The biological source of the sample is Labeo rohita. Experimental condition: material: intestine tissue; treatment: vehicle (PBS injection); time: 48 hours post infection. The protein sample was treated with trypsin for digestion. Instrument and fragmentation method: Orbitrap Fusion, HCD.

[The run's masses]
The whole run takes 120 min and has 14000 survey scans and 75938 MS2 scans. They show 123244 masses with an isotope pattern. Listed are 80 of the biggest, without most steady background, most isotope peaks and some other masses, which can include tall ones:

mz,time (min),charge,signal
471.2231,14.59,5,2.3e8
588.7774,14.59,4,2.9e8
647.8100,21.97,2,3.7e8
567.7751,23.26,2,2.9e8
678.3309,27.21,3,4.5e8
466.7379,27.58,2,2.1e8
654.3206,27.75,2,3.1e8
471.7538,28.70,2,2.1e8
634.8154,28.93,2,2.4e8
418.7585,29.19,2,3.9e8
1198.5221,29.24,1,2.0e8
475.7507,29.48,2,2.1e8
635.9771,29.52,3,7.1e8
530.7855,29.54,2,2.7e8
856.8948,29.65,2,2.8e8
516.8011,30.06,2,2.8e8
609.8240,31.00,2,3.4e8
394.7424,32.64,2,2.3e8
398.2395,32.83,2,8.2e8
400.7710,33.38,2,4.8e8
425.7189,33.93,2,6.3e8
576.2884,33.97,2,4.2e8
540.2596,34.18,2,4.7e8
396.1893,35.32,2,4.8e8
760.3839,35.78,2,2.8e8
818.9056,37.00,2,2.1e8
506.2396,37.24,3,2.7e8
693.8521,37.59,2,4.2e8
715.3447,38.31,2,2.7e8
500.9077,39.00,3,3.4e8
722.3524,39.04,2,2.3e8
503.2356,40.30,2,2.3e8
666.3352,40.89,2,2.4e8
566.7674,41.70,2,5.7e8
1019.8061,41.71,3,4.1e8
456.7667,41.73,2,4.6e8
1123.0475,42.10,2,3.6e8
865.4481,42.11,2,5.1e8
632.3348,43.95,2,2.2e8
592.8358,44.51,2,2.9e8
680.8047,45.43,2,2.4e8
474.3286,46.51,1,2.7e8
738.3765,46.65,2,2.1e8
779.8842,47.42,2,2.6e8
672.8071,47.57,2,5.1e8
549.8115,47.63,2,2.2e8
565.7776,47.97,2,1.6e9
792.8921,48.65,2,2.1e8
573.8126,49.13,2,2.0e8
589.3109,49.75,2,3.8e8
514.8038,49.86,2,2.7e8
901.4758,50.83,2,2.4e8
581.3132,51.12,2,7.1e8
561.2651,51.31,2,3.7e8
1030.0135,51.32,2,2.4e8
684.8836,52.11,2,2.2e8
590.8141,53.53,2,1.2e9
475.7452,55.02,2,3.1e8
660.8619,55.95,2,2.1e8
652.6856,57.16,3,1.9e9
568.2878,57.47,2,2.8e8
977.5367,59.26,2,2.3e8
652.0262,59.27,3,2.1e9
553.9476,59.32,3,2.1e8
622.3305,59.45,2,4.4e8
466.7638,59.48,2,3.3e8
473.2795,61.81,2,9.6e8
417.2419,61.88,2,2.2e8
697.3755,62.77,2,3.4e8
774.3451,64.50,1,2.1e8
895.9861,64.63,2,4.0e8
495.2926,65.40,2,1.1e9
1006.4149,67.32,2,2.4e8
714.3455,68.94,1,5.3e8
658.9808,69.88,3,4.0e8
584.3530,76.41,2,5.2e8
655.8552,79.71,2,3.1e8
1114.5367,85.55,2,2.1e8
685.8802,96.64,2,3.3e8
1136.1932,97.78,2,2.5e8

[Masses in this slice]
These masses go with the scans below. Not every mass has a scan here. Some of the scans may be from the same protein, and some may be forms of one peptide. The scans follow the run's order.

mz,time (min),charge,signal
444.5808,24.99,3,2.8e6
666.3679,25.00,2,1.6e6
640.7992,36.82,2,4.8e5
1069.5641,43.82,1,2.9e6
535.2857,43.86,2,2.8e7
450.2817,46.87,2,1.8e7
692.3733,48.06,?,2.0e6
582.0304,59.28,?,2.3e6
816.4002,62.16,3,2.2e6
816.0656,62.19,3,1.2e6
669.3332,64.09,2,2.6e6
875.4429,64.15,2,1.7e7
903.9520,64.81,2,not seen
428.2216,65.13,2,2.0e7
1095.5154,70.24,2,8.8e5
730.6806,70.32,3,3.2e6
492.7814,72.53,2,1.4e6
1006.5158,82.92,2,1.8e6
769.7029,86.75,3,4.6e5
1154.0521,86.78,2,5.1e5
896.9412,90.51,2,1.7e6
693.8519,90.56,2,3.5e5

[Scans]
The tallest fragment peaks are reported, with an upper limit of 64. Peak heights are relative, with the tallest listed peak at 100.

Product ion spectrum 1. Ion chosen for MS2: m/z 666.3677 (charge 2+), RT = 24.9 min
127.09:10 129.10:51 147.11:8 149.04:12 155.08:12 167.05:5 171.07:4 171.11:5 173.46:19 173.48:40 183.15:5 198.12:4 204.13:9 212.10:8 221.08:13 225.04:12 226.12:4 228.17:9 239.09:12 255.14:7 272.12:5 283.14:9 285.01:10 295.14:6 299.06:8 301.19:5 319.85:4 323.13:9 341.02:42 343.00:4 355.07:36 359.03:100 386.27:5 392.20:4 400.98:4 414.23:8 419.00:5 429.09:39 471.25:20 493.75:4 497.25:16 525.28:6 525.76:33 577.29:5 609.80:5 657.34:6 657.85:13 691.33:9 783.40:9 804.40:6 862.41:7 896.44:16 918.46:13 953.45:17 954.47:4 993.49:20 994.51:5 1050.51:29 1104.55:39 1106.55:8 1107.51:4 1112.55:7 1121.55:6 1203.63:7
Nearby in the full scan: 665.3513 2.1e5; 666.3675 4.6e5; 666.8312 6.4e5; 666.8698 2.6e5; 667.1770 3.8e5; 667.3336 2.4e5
Proposed peptide: KVSVNLNSGTQGK
Confidence in the match: 90%
Annotated peaks: y1-18 = 129.10; y1 = 147.11; y2 = 204.13; b2 = 228.17; y6 = 577.29; precursor-17^2 = 657.85; y7 = 691.33; y9 = 918.46; y11 = 1104.55; y12 = 1203.63

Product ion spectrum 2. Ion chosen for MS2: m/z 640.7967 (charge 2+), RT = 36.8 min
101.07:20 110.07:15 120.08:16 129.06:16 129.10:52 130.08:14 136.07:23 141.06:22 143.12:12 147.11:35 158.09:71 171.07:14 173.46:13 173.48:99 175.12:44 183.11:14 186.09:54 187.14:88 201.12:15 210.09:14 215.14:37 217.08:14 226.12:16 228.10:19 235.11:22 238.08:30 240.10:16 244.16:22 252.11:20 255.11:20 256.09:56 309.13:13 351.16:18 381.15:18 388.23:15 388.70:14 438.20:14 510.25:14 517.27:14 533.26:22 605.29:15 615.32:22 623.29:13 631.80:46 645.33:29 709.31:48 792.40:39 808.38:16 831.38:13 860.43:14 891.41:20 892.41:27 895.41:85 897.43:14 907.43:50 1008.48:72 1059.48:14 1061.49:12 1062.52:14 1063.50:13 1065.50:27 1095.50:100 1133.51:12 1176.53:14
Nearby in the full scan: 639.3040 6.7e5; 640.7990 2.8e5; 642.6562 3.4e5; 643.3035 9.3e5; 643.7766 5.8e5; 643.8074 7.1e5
Proposed peptide: NASTDFQENVR
Confidence in the match: 99%
Annotated peaks: immonium Q = 101.07; immonium F = 120.08; a2 = 158.09; y1 = 175.12; b2 = 186.09; b3-18 = 255.11; b3-17 = 256.09; y3 = 388.23; y4 = 517.27; y5 = 645.33; y6 = 792.40; y7 = 907.43; y8 = 1008.48; y9 = 1095.50

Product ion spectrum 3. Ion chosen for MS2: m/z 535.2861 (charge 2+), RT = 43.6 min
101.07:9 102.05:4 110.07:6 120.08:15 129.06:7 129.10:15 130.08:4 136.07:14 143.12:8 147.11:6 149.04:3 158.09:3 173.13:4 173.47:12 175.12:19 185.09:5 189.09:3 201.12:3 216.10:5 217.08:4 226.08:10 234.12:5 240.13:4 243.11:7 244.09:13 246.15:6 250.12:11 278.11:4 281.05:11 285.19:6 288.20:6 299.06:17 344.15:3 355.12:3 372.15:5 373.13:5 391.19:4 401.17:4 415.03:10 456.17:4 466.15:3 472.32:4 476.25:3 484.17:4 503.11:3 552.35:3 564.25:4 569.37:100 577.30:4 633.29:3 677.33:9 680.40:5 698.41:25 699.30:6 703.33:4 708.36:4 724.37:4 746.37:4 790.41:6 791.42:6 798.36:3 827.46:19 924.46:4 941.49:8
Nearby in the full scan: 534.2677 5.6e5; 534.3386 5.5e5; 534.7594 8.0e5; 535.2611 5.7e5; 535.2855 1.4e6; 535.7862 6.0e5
Proposed peptide: GANEEPALLR
Confidence in the match: 99%
Annotated peaks: a2 = 101.07; immonium E = 102.05; b2 = 129.06; y1-17 = 158.09; y1 = 175.12; internal-NE-28 = 216.10; b3-17 = 226.08; b3 = 243.11; internal-NE = 244.09; y5^2 = 285.19; y2 = 288.20; a4 = 344.15; b4-17 = 355.12; b4 = 372.15; internal-NEE = 373.13; y4 = 472.32; b5-17 = 484.17; y5-17 = 552.35; y5 = 569.37; y6-18 = 680.40; y6 = 698.41; y7 = 827.46; y8-17 = 924.46; y8 = 941.49

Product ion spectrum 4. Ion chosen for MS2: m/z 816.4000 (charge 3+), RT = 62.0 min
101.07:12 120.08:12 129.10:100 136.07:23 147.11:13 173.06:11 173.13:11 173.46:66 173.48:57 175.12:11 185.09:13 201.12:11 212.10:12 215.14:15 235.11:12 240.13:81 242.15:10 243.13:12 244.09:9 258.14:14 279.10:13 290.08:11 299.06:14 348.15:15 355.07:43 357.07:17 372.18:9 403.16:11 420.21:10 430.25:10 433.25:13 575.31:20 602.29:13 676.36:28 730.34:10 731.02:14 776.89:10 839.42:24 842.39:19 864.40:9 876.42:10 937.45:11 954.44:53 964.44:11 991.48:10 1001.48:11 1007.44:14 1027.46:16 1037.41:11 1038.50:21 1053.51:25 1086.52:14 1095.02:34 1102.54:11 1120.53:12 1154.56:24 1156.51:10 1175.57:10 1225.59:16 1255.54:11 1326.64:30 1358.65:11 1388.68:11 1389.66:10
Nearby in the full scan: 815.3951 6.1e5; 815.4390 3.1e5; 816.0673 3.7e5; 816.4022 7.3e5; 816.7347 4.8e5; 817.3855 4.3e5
Proposed peptide: EKPSYIC[+57.0215]EITATVDYTGDKQK at M+1
Confidence in the match: 99%
Annotated peaks: immonium Q = 101.07; y1-18 = 129.10; immonium Y = 136.07; y1 = 147.11; b2-18 = 240.13; b2 = 258.14; internal-PSY = 348.15; internal-IC[+57.0215]E = 403.16; y7^2 = 420.21; y5 = 575.31; y6 = 676.36; y19^3 = 730.34; y7 = 839.42; y8 = 954.44; b8 = 1007.44; y9 = 1053.51; y19^2 = 1095.02; b9 = 1120.53; y10 = 1154.56; y11 = 1225.59; y12 = 1326.64

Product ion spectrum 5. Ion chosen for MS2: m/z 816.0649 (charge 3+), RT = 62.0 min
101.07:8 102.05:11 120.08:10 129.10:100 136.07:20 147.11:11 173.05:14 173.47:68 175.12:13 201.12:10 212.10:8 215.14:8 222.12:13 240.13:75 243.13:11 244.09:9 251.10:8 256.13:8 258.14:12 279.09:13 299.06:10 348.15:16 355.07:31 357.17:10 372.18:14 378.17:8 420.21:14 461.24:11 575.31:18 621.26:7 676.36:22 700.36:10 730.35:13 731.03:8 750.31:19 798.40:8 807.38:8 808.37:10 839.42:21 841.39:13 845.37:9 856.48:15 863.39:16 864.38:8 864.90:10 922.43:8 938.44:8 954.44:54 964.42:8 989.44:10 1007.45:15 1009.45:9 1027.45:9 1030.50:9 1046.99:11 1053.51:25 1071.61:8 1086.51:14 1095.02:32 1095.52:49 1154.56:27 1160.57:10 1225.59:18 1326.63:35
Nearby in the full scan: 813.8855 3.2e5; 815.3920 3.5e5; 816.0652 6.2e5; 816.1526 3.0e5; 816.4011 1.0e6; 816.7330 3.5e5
Proposed peptide: EKPSYIC[+57.0215]EITATVDYTGDKQK
Confidence in the match: 99%
Annotated peaks: immonium Q = 101.07; a1 = 102.05; y1-18 = 129.10; immonium Y = 136.07; y1 = 147.11; internal-GD = 173.05; internal-TV = 201.12; internal-IT = 215.14; b2-18 = 240.13; internal-EI = 243.13; internal-SY = 251.10; b2 = 258.14; internal-DY = 279.09; internal-PSY = 348.15; internal-VDY = 378.17; y7^2 = 420.21; internal-PSYI = 461.24; y5 = 575.31; internal-PSYIC[+57.0215] = 621.26; y6 = 676.36; b6-18 = 700.36; y19^3 = 730.35; internal-PSYIC[+57.0215]E = 750.31; y7 = 839.42; y15^2 = 864.90; y8 = 954.44; b8-18 = 989.44; b8 = 1007.45; y9 = 1053.51; b19^2 = 1086.51; y19^2 = 1095.02; y19^2+i = 1095.52; y10 = 1154.56; y11 = 1225.59; y12 = 1326.63

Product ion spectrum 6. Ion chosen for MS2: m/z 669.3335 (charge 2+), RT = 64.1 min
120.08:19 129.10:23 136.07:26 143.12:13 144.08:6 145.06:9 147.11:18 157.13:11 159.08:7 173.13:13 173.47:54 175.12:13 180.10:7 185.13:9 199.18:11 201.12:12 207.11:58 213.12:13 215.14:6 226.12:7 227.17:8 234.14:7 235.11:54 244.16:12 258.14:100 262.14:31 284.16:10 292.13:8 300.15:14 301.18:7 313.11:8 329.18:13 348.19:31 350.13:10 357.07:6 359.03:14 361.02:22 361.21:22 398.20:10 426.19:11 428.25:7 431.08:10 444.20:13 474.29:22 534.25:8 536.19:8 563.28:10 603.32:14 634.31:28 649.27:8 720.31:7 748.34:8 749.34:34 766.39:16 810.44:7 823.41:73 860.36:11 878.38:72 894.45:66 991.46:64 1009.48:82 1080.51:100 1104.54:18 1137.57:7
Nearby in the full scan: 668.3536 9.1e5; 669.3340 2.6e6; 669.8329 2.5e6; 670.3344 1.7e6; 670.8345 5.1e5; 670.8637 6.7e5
Proposed peptide: SGLADAGYELVDK
Confidence in the match: 99%
Annotated peaks: y1-18 = 129.10; immonium Y = 136.07; b2 = 145.06; y1 = 147.11; internal-LA-28 = 157.13; internal-LA = 185.13; b3 = 258.14; y2 = 262.14; internal-AGY = 292.13; internal-LAD = 300.15; a4 = 301.18; b4 = 329.18; internal-GYE = 350.13; y3 = 361.21; b5-18 = 426.19; b5 = 444.20; y4 = 474.29; y5 = 603.32; y6 = 766.39; y7 = 823.41; y8 = 894.45; y9-18 = 991.46; y9 = 1009.48; y10 = 1080.51
Probable second peptide in the scan: SFLLEDAETASR (2+), giving y1 = 175.12; b2 = 235.11; b3 = 348.19; y5 = 563.28; y6 = 634.31; y7 = 749.34; y8 = 878.38; y10 = 1104.54

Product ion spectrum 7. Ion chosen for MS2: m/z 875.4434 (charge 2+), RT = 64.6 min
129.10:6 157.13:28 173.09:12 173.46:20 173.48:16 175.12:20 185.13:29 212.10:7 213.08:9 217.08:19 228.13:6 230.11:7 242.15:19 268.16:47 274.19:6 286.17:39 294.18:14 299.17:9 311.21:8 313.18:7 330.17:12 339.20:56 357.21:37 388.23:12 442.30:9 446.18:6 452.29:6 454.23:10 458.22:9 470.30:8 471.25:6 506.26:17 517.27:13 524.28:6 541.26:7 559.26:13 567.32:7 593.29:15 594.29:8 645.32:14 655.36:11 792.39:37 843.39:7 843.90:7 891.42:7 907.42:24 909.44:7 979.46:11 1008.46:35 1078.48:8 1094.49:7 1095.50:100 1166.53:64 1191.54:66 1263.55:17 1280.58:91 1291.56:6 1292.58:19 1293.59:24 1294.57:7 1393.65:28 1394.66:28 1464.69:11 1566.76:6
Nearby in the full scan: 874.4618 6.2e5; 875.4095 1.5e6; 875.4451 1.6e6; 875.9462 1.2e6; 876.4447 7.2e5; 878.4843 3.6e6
Relative to scan 2, the neutral mass is about 469.29 Da heavier. Recurring here: that scan's y1, y3, y4, y5, y6, y7, y8 and y9.
Proposed peptide: ALTALNASTDFQENVR
Confidence in the match: 99%
Annotated peaks: a2 = 157.13; internal-TA = 173.09; y1 = 175.12; b2 = 185.13; internal-TD = 217.08; internal-LN = 228.13; b3-18 = 268.16; y2 = 274.19; b3 = 286.17; internal-ALN = 299.17; b4-18 = 339.20; b4 = 357.21; y3 = 388.23; a5 = 442.30; b5-18 = 452.29; b5 = 470.30; y4 = 517.27; b6-17 = 567.32; y5 = 645.32; b7 = 655.36; y6 = 792.39; y7 = 907.42; y8 = 1008.46; y9-17 = 1078.48; y9 = 1095.50; y10 = 1166.53; y11-17 = 1263.55; y11 = 1280.58; y12 = 1393.65; y12+i = 1394.66; y13 = 1464.69

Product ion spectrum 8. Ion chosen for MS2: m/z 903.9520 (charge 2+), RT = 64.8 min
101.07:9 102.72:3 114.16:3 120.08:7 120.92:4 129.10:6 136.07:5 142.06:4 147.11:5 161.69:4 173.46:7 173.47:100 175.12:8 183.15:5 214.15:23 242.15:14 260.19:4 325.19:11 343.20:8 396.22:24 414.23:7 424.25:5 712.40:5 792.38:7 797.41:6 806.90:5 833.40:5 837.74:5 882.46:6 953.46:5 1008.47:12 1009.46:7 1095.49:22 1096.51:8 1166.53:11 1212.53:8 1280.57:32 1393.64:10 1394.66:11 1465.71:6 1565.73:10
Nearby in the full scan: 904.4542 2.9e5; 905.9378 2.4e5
Against scan 7, the neutral mass is about 57.02 Da heavier. The peaks in common include scan 7's y1, y6, y8, y9, y10, y11 and y12. Moved by the same mass: scan 7's b2 to 242.15, b3 to 343.20, b4 to 414.23, b7 to 712.40.
Proposed peptide: [+57.0215]-ALTALNASTDFQENVR
Confidence in the match: 70%
Annotated peaks: a1 = 101.07; immonium F = 120.08; y1 = 175.12; a2 = 214.15; b2 = 242.15; b3-18 = 325.19; b3 = 343.20; b4-18 = 396.22; b4 = 414.23; b7 = 712.40; y6 = 792.38; b9-18 = 882.46; y8 = 1008.47; y9 = 1095.49; y10 = 1166.53; y11 = 1280.57; y12 = 1393.64; y14 = 1565.73

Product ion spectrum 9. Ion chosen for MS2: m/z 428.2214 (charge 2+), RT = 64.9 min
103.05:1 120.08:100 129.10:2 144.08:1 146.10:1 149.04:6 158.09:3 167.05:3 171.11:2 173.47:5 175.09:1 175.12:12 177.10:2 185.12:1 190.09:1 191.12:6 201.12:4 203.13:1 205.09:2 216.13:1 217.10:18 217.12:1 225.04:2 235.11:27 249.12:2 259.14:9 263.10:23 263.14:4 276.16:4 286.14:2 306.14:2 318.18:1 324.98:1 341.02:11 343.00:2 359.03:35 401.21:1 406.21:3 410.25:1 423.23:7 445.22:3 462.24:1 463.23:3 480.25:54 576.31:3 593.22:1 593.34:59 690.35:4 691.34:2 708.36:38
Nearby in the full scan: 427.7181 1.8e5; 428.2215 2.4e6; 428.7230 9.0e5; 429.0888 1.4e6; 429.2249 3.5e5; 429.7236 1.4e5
Proposed peptide: FDLGFTR
Confidence in the match: 99%
Annotated peaks: immonium F = 120.08; y1-17 = 158.09; internal-LG = 171.11; y1 = 175.12; internal-GF-28 = 177.10; internal-GF = 205.09; a2 = 235.11; internal-FT = 249.12; y2-17 = 259.14; b2 = 263.10; y2 = 276.16; internal-DLG = 286.14; internal-GFT = 306.14; internal-LGF = 318.18; y3-17 = 406.21; y3 = 423.23; y4-18 = 462.24; y4-17 = 463.23; y4 = 480.25; y5-17 = 576.31; y5 = 593.34; y6-18 = 690.35; y6 = 708.36

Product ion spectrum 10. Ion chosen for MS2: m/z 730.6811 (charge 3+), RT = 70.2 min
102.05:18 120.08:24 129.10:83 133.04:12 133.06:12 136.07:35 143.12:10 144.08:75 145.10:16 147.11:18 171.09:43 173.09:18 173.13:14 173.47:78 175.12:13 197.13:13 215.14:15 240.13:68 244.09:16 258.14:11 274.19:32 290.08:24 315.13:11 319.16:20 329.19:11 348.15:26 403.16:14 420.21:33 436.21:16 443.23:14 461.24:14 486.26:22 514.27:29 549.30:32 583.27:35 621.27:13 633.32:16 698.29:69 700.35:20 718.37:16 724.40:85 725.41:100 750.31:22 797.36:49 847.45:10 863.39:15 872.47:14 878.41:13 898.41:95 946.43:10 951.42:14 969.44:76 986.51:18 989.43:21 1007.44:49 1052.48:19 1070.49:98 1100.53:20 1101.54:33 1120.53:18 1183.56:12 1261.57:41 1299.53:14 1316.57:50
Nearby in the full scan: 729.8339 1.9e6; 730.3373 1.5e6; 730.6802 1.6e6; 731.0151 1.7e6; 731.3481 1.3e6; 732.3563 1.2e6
Relative to scan 5, the neutral mass is about 256.15 Da lighter. Shared peaks include that scan's b2, b8 and y1. Moved by the same mass: scan 5's y5 to 319.16 (y3 here), y6 to 420.21 (y4 here), y7 to 583.27 (y5 here), y8 to 698.29 (y6 here), y9 to 797.36 (y7 here).
Proposed peptide: EKPSYIC[+57.0215]EITATVDYTGDK
Confidence in the match: 99%
Annotated peaks: a1 = 102.05; y1-18 = 129.10; immonium C(cam) = 133.04; immonium Y = 136.07; y1 = 147.11; b2-18 = 240.13; b2 = 258.14; y3 = 319.16; internal-PSY = 348.15; internal-IC[+57.0215]E = 403.16; y4 = 420.21; internal-PSYI = 461.24; y5 = 583.27; internal-PSYIC[+57.0215] = 621.27; y6 = 698.29; b6-18 = 700.35; b6 = 718.37; internal-PSYIC[+57.0215]E = 750.31; y7 = 797.36; b7 = 878.41; y8 = 898.41; y9 = 969.44; b8-18 = 989.43; b8 = 1007.44; y10-18 = 1052.48; y10 = 1070.49; b9 = 1120.53

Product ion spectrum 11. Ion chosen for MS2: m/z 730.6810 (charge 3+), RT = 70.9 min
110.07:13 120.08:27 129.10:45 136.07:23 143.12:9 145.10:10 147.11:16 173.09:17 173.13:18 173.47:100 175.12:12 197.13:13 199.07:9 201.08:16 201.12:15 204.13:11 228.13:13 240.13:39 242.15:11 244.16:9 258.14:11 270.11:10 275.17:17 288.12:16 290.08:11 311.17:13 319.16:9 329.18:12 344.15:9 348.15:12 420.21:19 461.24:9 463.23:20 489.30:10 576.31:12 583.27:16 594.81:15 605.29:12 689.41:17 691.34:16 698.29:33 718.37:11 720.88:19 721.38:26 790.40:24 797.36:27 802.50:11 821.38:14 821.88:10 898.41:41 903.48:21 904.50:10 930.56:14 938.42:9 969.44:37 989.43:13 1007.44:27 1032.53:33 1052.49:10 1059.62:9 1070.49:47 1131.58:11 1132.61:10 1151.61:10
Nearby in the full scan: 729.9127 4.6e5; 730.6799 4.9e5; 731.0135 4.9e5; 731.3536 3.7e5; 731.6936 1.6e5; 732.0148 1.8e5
The same precursor as scan 10. Recurring here: scan 10's y3, y4, y5, y6, y7, y8, y9 and y10.
Proposed peptide: EKPSYIC[+57.0215]EITATVDYTGDK
Confidence in the match: 99%
Annotated peaks: y1-18 = 129.10; immonium Y = 136.07; y1 = 147.11; b2-18 = 240.13; b2 = 258.14; y3 = 319.16; internal-PSY = 348.15; y4 = 420.21; internal-PSYI = 461.24; y5 = 583.27; b5 = 605.29; y6 = 698.29; b6 = 718.37; y7 = 797.36; y8 = 898.41; y9 = 969.44; b8-18 = 989.43; b8 = 1007.44; y10-18 = 1052.49; y10 = 1070.49
Probable second peptide in the scan: LGGTVEIVDIGMQK (2+), giving b3 = 228.13; y2 = 275.17; b4 = 329.18; y4 = 463.23; y5 = 576.31; y6 = 691.34; y7 = 790.40; y8 = 903.48; y9 = 1032.53

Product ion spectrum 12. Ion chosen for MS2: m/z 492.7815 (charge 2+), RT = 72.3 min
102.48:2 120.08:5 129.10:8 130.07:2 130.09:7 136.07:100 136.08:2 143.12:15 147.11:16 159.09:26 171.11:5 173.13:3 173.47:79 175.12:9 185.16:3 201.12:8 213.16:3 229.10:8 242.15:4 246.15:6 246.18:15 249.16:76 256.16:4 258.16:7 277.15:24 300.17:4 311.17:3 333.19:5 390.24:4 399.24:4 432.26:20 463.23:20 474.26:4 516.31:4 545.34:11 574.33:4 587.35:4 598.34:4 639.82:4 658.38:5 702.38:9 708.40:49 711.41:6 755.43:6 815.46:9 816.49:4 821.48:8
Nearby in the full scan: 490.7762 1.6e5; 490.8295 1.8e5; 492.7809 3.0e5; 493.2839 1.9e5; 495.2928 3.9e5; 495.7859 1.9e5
Proposed peptide: YIYLWVK
Confidence in the match: 99%
Annotated peaks: y1-18 = 129.10; y1-17 = 130.09; immonium Y = 136.07; y1 = 147.11; immonium W = 159.09; y2 = 246.18; a2 = 249.16; b2 = 277.15; internal-LW = 300.17; internal-IYL = 390.24; internal-LWV = 399.24; y3 = 432.26; internal-YLW = 463.23; y4 = 545.34; y5 = 708.40; y6 = 821.48

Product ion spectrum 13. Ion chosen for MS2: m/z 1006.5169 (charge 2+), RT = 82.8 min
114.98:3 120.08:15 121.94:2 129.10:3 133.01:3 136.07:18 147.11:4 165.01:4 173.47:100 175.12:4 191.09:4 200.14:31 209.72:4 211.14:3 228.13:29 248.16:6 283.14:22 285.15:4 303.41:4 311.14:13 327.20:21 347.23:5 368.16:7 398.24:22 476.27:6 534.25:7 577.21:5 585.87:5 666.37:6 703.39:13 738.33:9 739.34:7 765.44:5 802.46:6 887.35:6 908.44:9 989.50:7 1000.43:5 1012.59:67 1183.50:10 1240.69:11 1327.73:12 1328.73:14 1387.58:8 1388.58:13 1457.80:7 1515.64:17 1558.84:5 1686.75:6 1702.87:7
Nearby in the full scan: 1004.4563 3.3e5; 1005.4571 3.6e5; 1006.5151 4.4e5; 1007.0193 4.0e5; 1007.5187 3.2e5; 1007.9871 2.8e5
Proposed peptide: FYGSTESDIPIVNIEVTK
Confidence in the match: 99%
Annotated peaks: immonium F = 120.08; y1-18 = 129.10; immonium Y = 136.07; y1 = 147.11; y2 = 248.16; a2 = 283.14; b2 = 311.14; internal-IVN = 327.20; y3 = 347.23; b3 = 368.16; y4 = 476.27; y6 = 703.39; y7 = 802.46; b8 = 887.35; b9 = 1000.43; y9 = 1012.59; y11 = 1240.69; y12 = 1327.73; y12+i = 1328.73

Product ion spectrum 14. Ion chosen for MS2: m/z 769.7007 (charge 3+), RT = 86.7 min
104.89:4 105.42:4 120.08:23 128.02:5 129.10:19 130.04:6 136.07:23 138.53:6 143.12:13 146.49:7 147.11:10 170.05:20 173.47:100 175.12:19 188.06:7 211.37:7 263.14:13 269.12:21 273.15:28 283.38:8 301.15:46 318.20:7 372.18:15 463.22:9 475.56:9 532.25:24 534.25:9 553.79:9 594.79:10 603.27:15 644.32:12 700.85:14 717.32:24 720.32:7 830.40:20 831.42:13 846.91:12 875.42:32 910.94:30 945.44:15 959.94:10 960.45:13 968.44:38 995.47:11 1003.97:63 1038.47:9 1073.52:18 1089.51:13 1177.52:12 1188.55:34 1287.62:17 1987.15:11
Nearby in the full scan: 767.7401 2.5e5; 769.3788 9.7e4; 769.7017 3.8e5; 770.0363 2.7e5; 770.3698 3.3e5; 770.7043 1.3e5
Proposed peptide: [+43.0058]-SGLADAGYELVDKDLNAGAGGDR
Confidence in the match: 90%
Annotated peaks: immonium Y = 136.07; b2-18 = 170.05; y1 = 175.12; b2 = 188.06; a3 = 273.15; b3 = 301.15; b4 = 372.18; internal-GYEL = 463.22; y6 = 532.25; y12^2 = 594.79; y7 = 603.27; y13^2 = 644.32; y14^2 = 700.85; y8 = 717.32; y9 = 830.40; y16^2 = 846.91; y17^2 = 875.42; y18^2 = 910.94; y10 = 945.44; y19-17^2 = 959.94; y19-17^2+i = 960.45; y19^2 = 968.44; y20^2 = 1003.97; y11 = 1073.52; y12 = 1188.55; y13 = 1287.62

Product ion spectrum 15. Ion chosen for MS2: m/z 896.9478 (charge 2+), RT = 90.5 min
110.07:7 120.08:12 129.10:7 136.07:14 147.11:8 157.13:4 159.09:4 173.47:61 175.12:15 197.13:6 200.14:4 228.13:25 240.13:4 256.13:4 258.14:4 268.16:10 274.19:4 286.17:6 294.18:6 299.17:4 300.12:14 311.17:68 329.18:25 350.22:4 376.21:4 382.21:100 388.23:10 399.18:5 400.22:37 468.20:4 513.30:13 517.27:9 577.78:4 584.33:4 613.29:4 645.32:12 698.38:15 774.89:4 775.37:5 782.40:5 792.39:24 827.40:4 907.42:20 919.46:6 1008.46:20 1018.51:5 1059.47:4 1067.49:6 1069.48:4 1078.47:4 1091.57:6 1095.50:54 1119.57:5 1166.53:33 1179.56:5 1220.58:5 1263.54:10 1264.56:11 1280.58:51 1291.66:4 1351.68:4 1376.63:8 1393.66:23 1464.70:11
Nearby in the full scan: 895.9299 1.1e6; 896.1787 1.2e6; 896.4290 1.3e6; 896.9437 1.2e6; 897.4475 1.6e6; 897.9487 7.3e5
Relative to scan 7, the neutral mass is about 43.01 Da heavier. Recurring here: that scan's y6, y7, y8, y9, y10, y11, y12 and y13. Moved by the same mass: scan 7's b2 to 228.13, b3 to 329.18, b4 to 400.22, b5 to 513.30, b7 to 698.38.
Proposed peptide: [+43.0058]-ALTALNASTDFQENVR
Confidence in the match: 90%
Annotated peaks: immonium F = 120.08; y1 = 175.12; a2 = 200.14; b2 = 228.13; internal-LTA-18 = 268.16; y2 = 274.19; internal-LTA = 286.17; internal-ALN = 299.17; b3-18 = 311.17; b3 = 329.18; b4-18 = 382.21; y3 = 388.23; b4 = 400.22; b5 = 513.30; y4 = 517.27; y5 = 645.32; b7 = 698.38; y6-17 = 775.37; y6 = 792.39; y7 = 907.42; y8 = 1008.46; y9-17 = 1078.47; y9 = 1095.50; y10 = 1166.53; y11-17 = 1263.54; y11 = 1280.58; y12-17 = 1376.63; y12 = 1393.66; y13 = 1464.70

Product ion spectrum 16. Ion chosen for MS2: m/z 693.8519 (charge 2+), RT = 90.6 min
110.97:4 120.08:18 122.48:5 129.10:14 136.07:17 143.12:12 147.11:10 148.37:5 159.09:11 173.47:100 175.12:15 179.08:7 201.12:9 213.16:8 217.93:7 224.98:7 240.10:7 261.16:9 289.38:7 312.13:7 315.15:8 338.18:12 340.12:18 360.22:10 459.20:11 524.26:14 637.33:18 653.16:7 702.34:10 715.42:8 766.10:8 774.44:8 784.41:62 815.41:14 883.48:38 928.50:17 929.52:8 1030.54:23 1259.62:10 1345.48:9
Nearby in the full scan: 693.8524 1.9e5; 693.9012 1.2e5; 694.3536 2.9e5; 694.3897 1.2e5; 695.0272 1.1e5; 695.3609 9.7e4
Proposed peptide: GAGGNFVFLWYR
Confidence in the match: 99%
Annotated peaks: immonium F = 120.08; immonium Y = 136.07; immonium W = 159.09; y1 = 175.12; internal-FL = 261.16; y2 = 338.18; b5-17 = 340.12; internal-VFL = 360.22; y3 = 524.26; y4 = 637.33; y5 = 784.41; y6 = 883.48; y7 = 1030.54

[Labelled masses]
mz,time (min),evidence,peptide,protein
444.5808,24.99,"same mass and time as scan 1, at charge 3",KVSVNLNSGTQGK,MABP domain-containing protein (A0A498M030)
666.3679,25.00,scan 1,KVSVNLNSGTQGK,MABP domain-containing protein (A0A498M030)
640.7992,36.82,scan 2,NASTDFQENVR,MABP domain-containing protein (A0A498M030)
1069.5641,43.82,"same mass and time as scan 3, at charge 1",GANEEPALLR,MABP domain-containing protein (A0A498M030)
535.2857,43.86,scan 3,GANEEPALLR,MABP domain-containing protein (A0A498M030)
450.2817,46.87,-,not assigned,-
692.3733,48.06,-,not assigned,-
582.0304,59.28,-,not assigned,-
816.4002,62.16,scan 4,EKPSYIC[+57.0215]EITATVDYTGDKQK at M+1,MABP domain-containing protein (A0A498M030)
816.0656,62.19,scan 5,EKPSYIC[+57.0215]EITATVDYTGDKQK,MABP domain-containing protein (A0A498M030)
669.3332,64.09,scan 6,SGLADAGYELVDK,MABP domain-containing protein (A0A498M030)
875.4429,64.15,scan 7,ALTALNASTDFQENVR,MABP domain-containing protein (A0A498M030)
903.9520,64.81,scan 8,[+57.0215]-ALTALNASTDFQENVR (uncertain),"MABP domain-containing protein (A0A498M030), if the peptide is right"
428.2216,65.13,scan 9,FDLGFTR,MABP domain-containing protein (A0A498M030)
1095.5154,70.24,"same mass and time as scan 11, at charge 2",EKPSYIC[+57.0215]EITATVDYTGDK,MABP domain-containing protein (A0A498M030)
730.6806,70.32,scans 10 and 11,EKPSYIC[+57.0215]EITATVDYTGDK,MABP domain-containing protein (A0A498M030)
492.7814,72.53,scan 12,YIYLWVK,MABP domain-containing protein (A0A498M030)
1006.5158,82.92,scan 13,FYGSTESDIPIVNIEVTK,MABP domain-containing protein (A0A498M030)
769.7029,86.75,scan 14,[+43.0058]-SGLADAGYELVDKDLNAGAGGDR,MABP domain-containing protein (A0A498M030)
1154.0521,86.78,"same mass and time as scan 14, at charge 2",[+43.0058]-SGLADAGYELVDKDLNAGAGGDR,MABP domain-containing protein (A0A498M030)
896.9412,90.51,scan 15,[+43.0058]-ALTALNASTDFQENVR,MABP domain-containing protein (A0A498M030)
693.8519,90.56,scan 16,GAGGNFVFLWYR,MABP domain-containing protein (A0A498M030)

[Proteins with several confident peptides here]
- Scans 1, 2, 3, 4, 5, 6, 7, 9, 10, 11, 12, 13, 14, 15 and 16: 12 peptides of MABP domain-containing protein (ROHU_029279, A0A498M030). These scans cover residues 68-90, 96-123, 141-147, 149-176, 184-195, 203-218 and 226-238 of its 294 residues. Scan 8 may belong here too.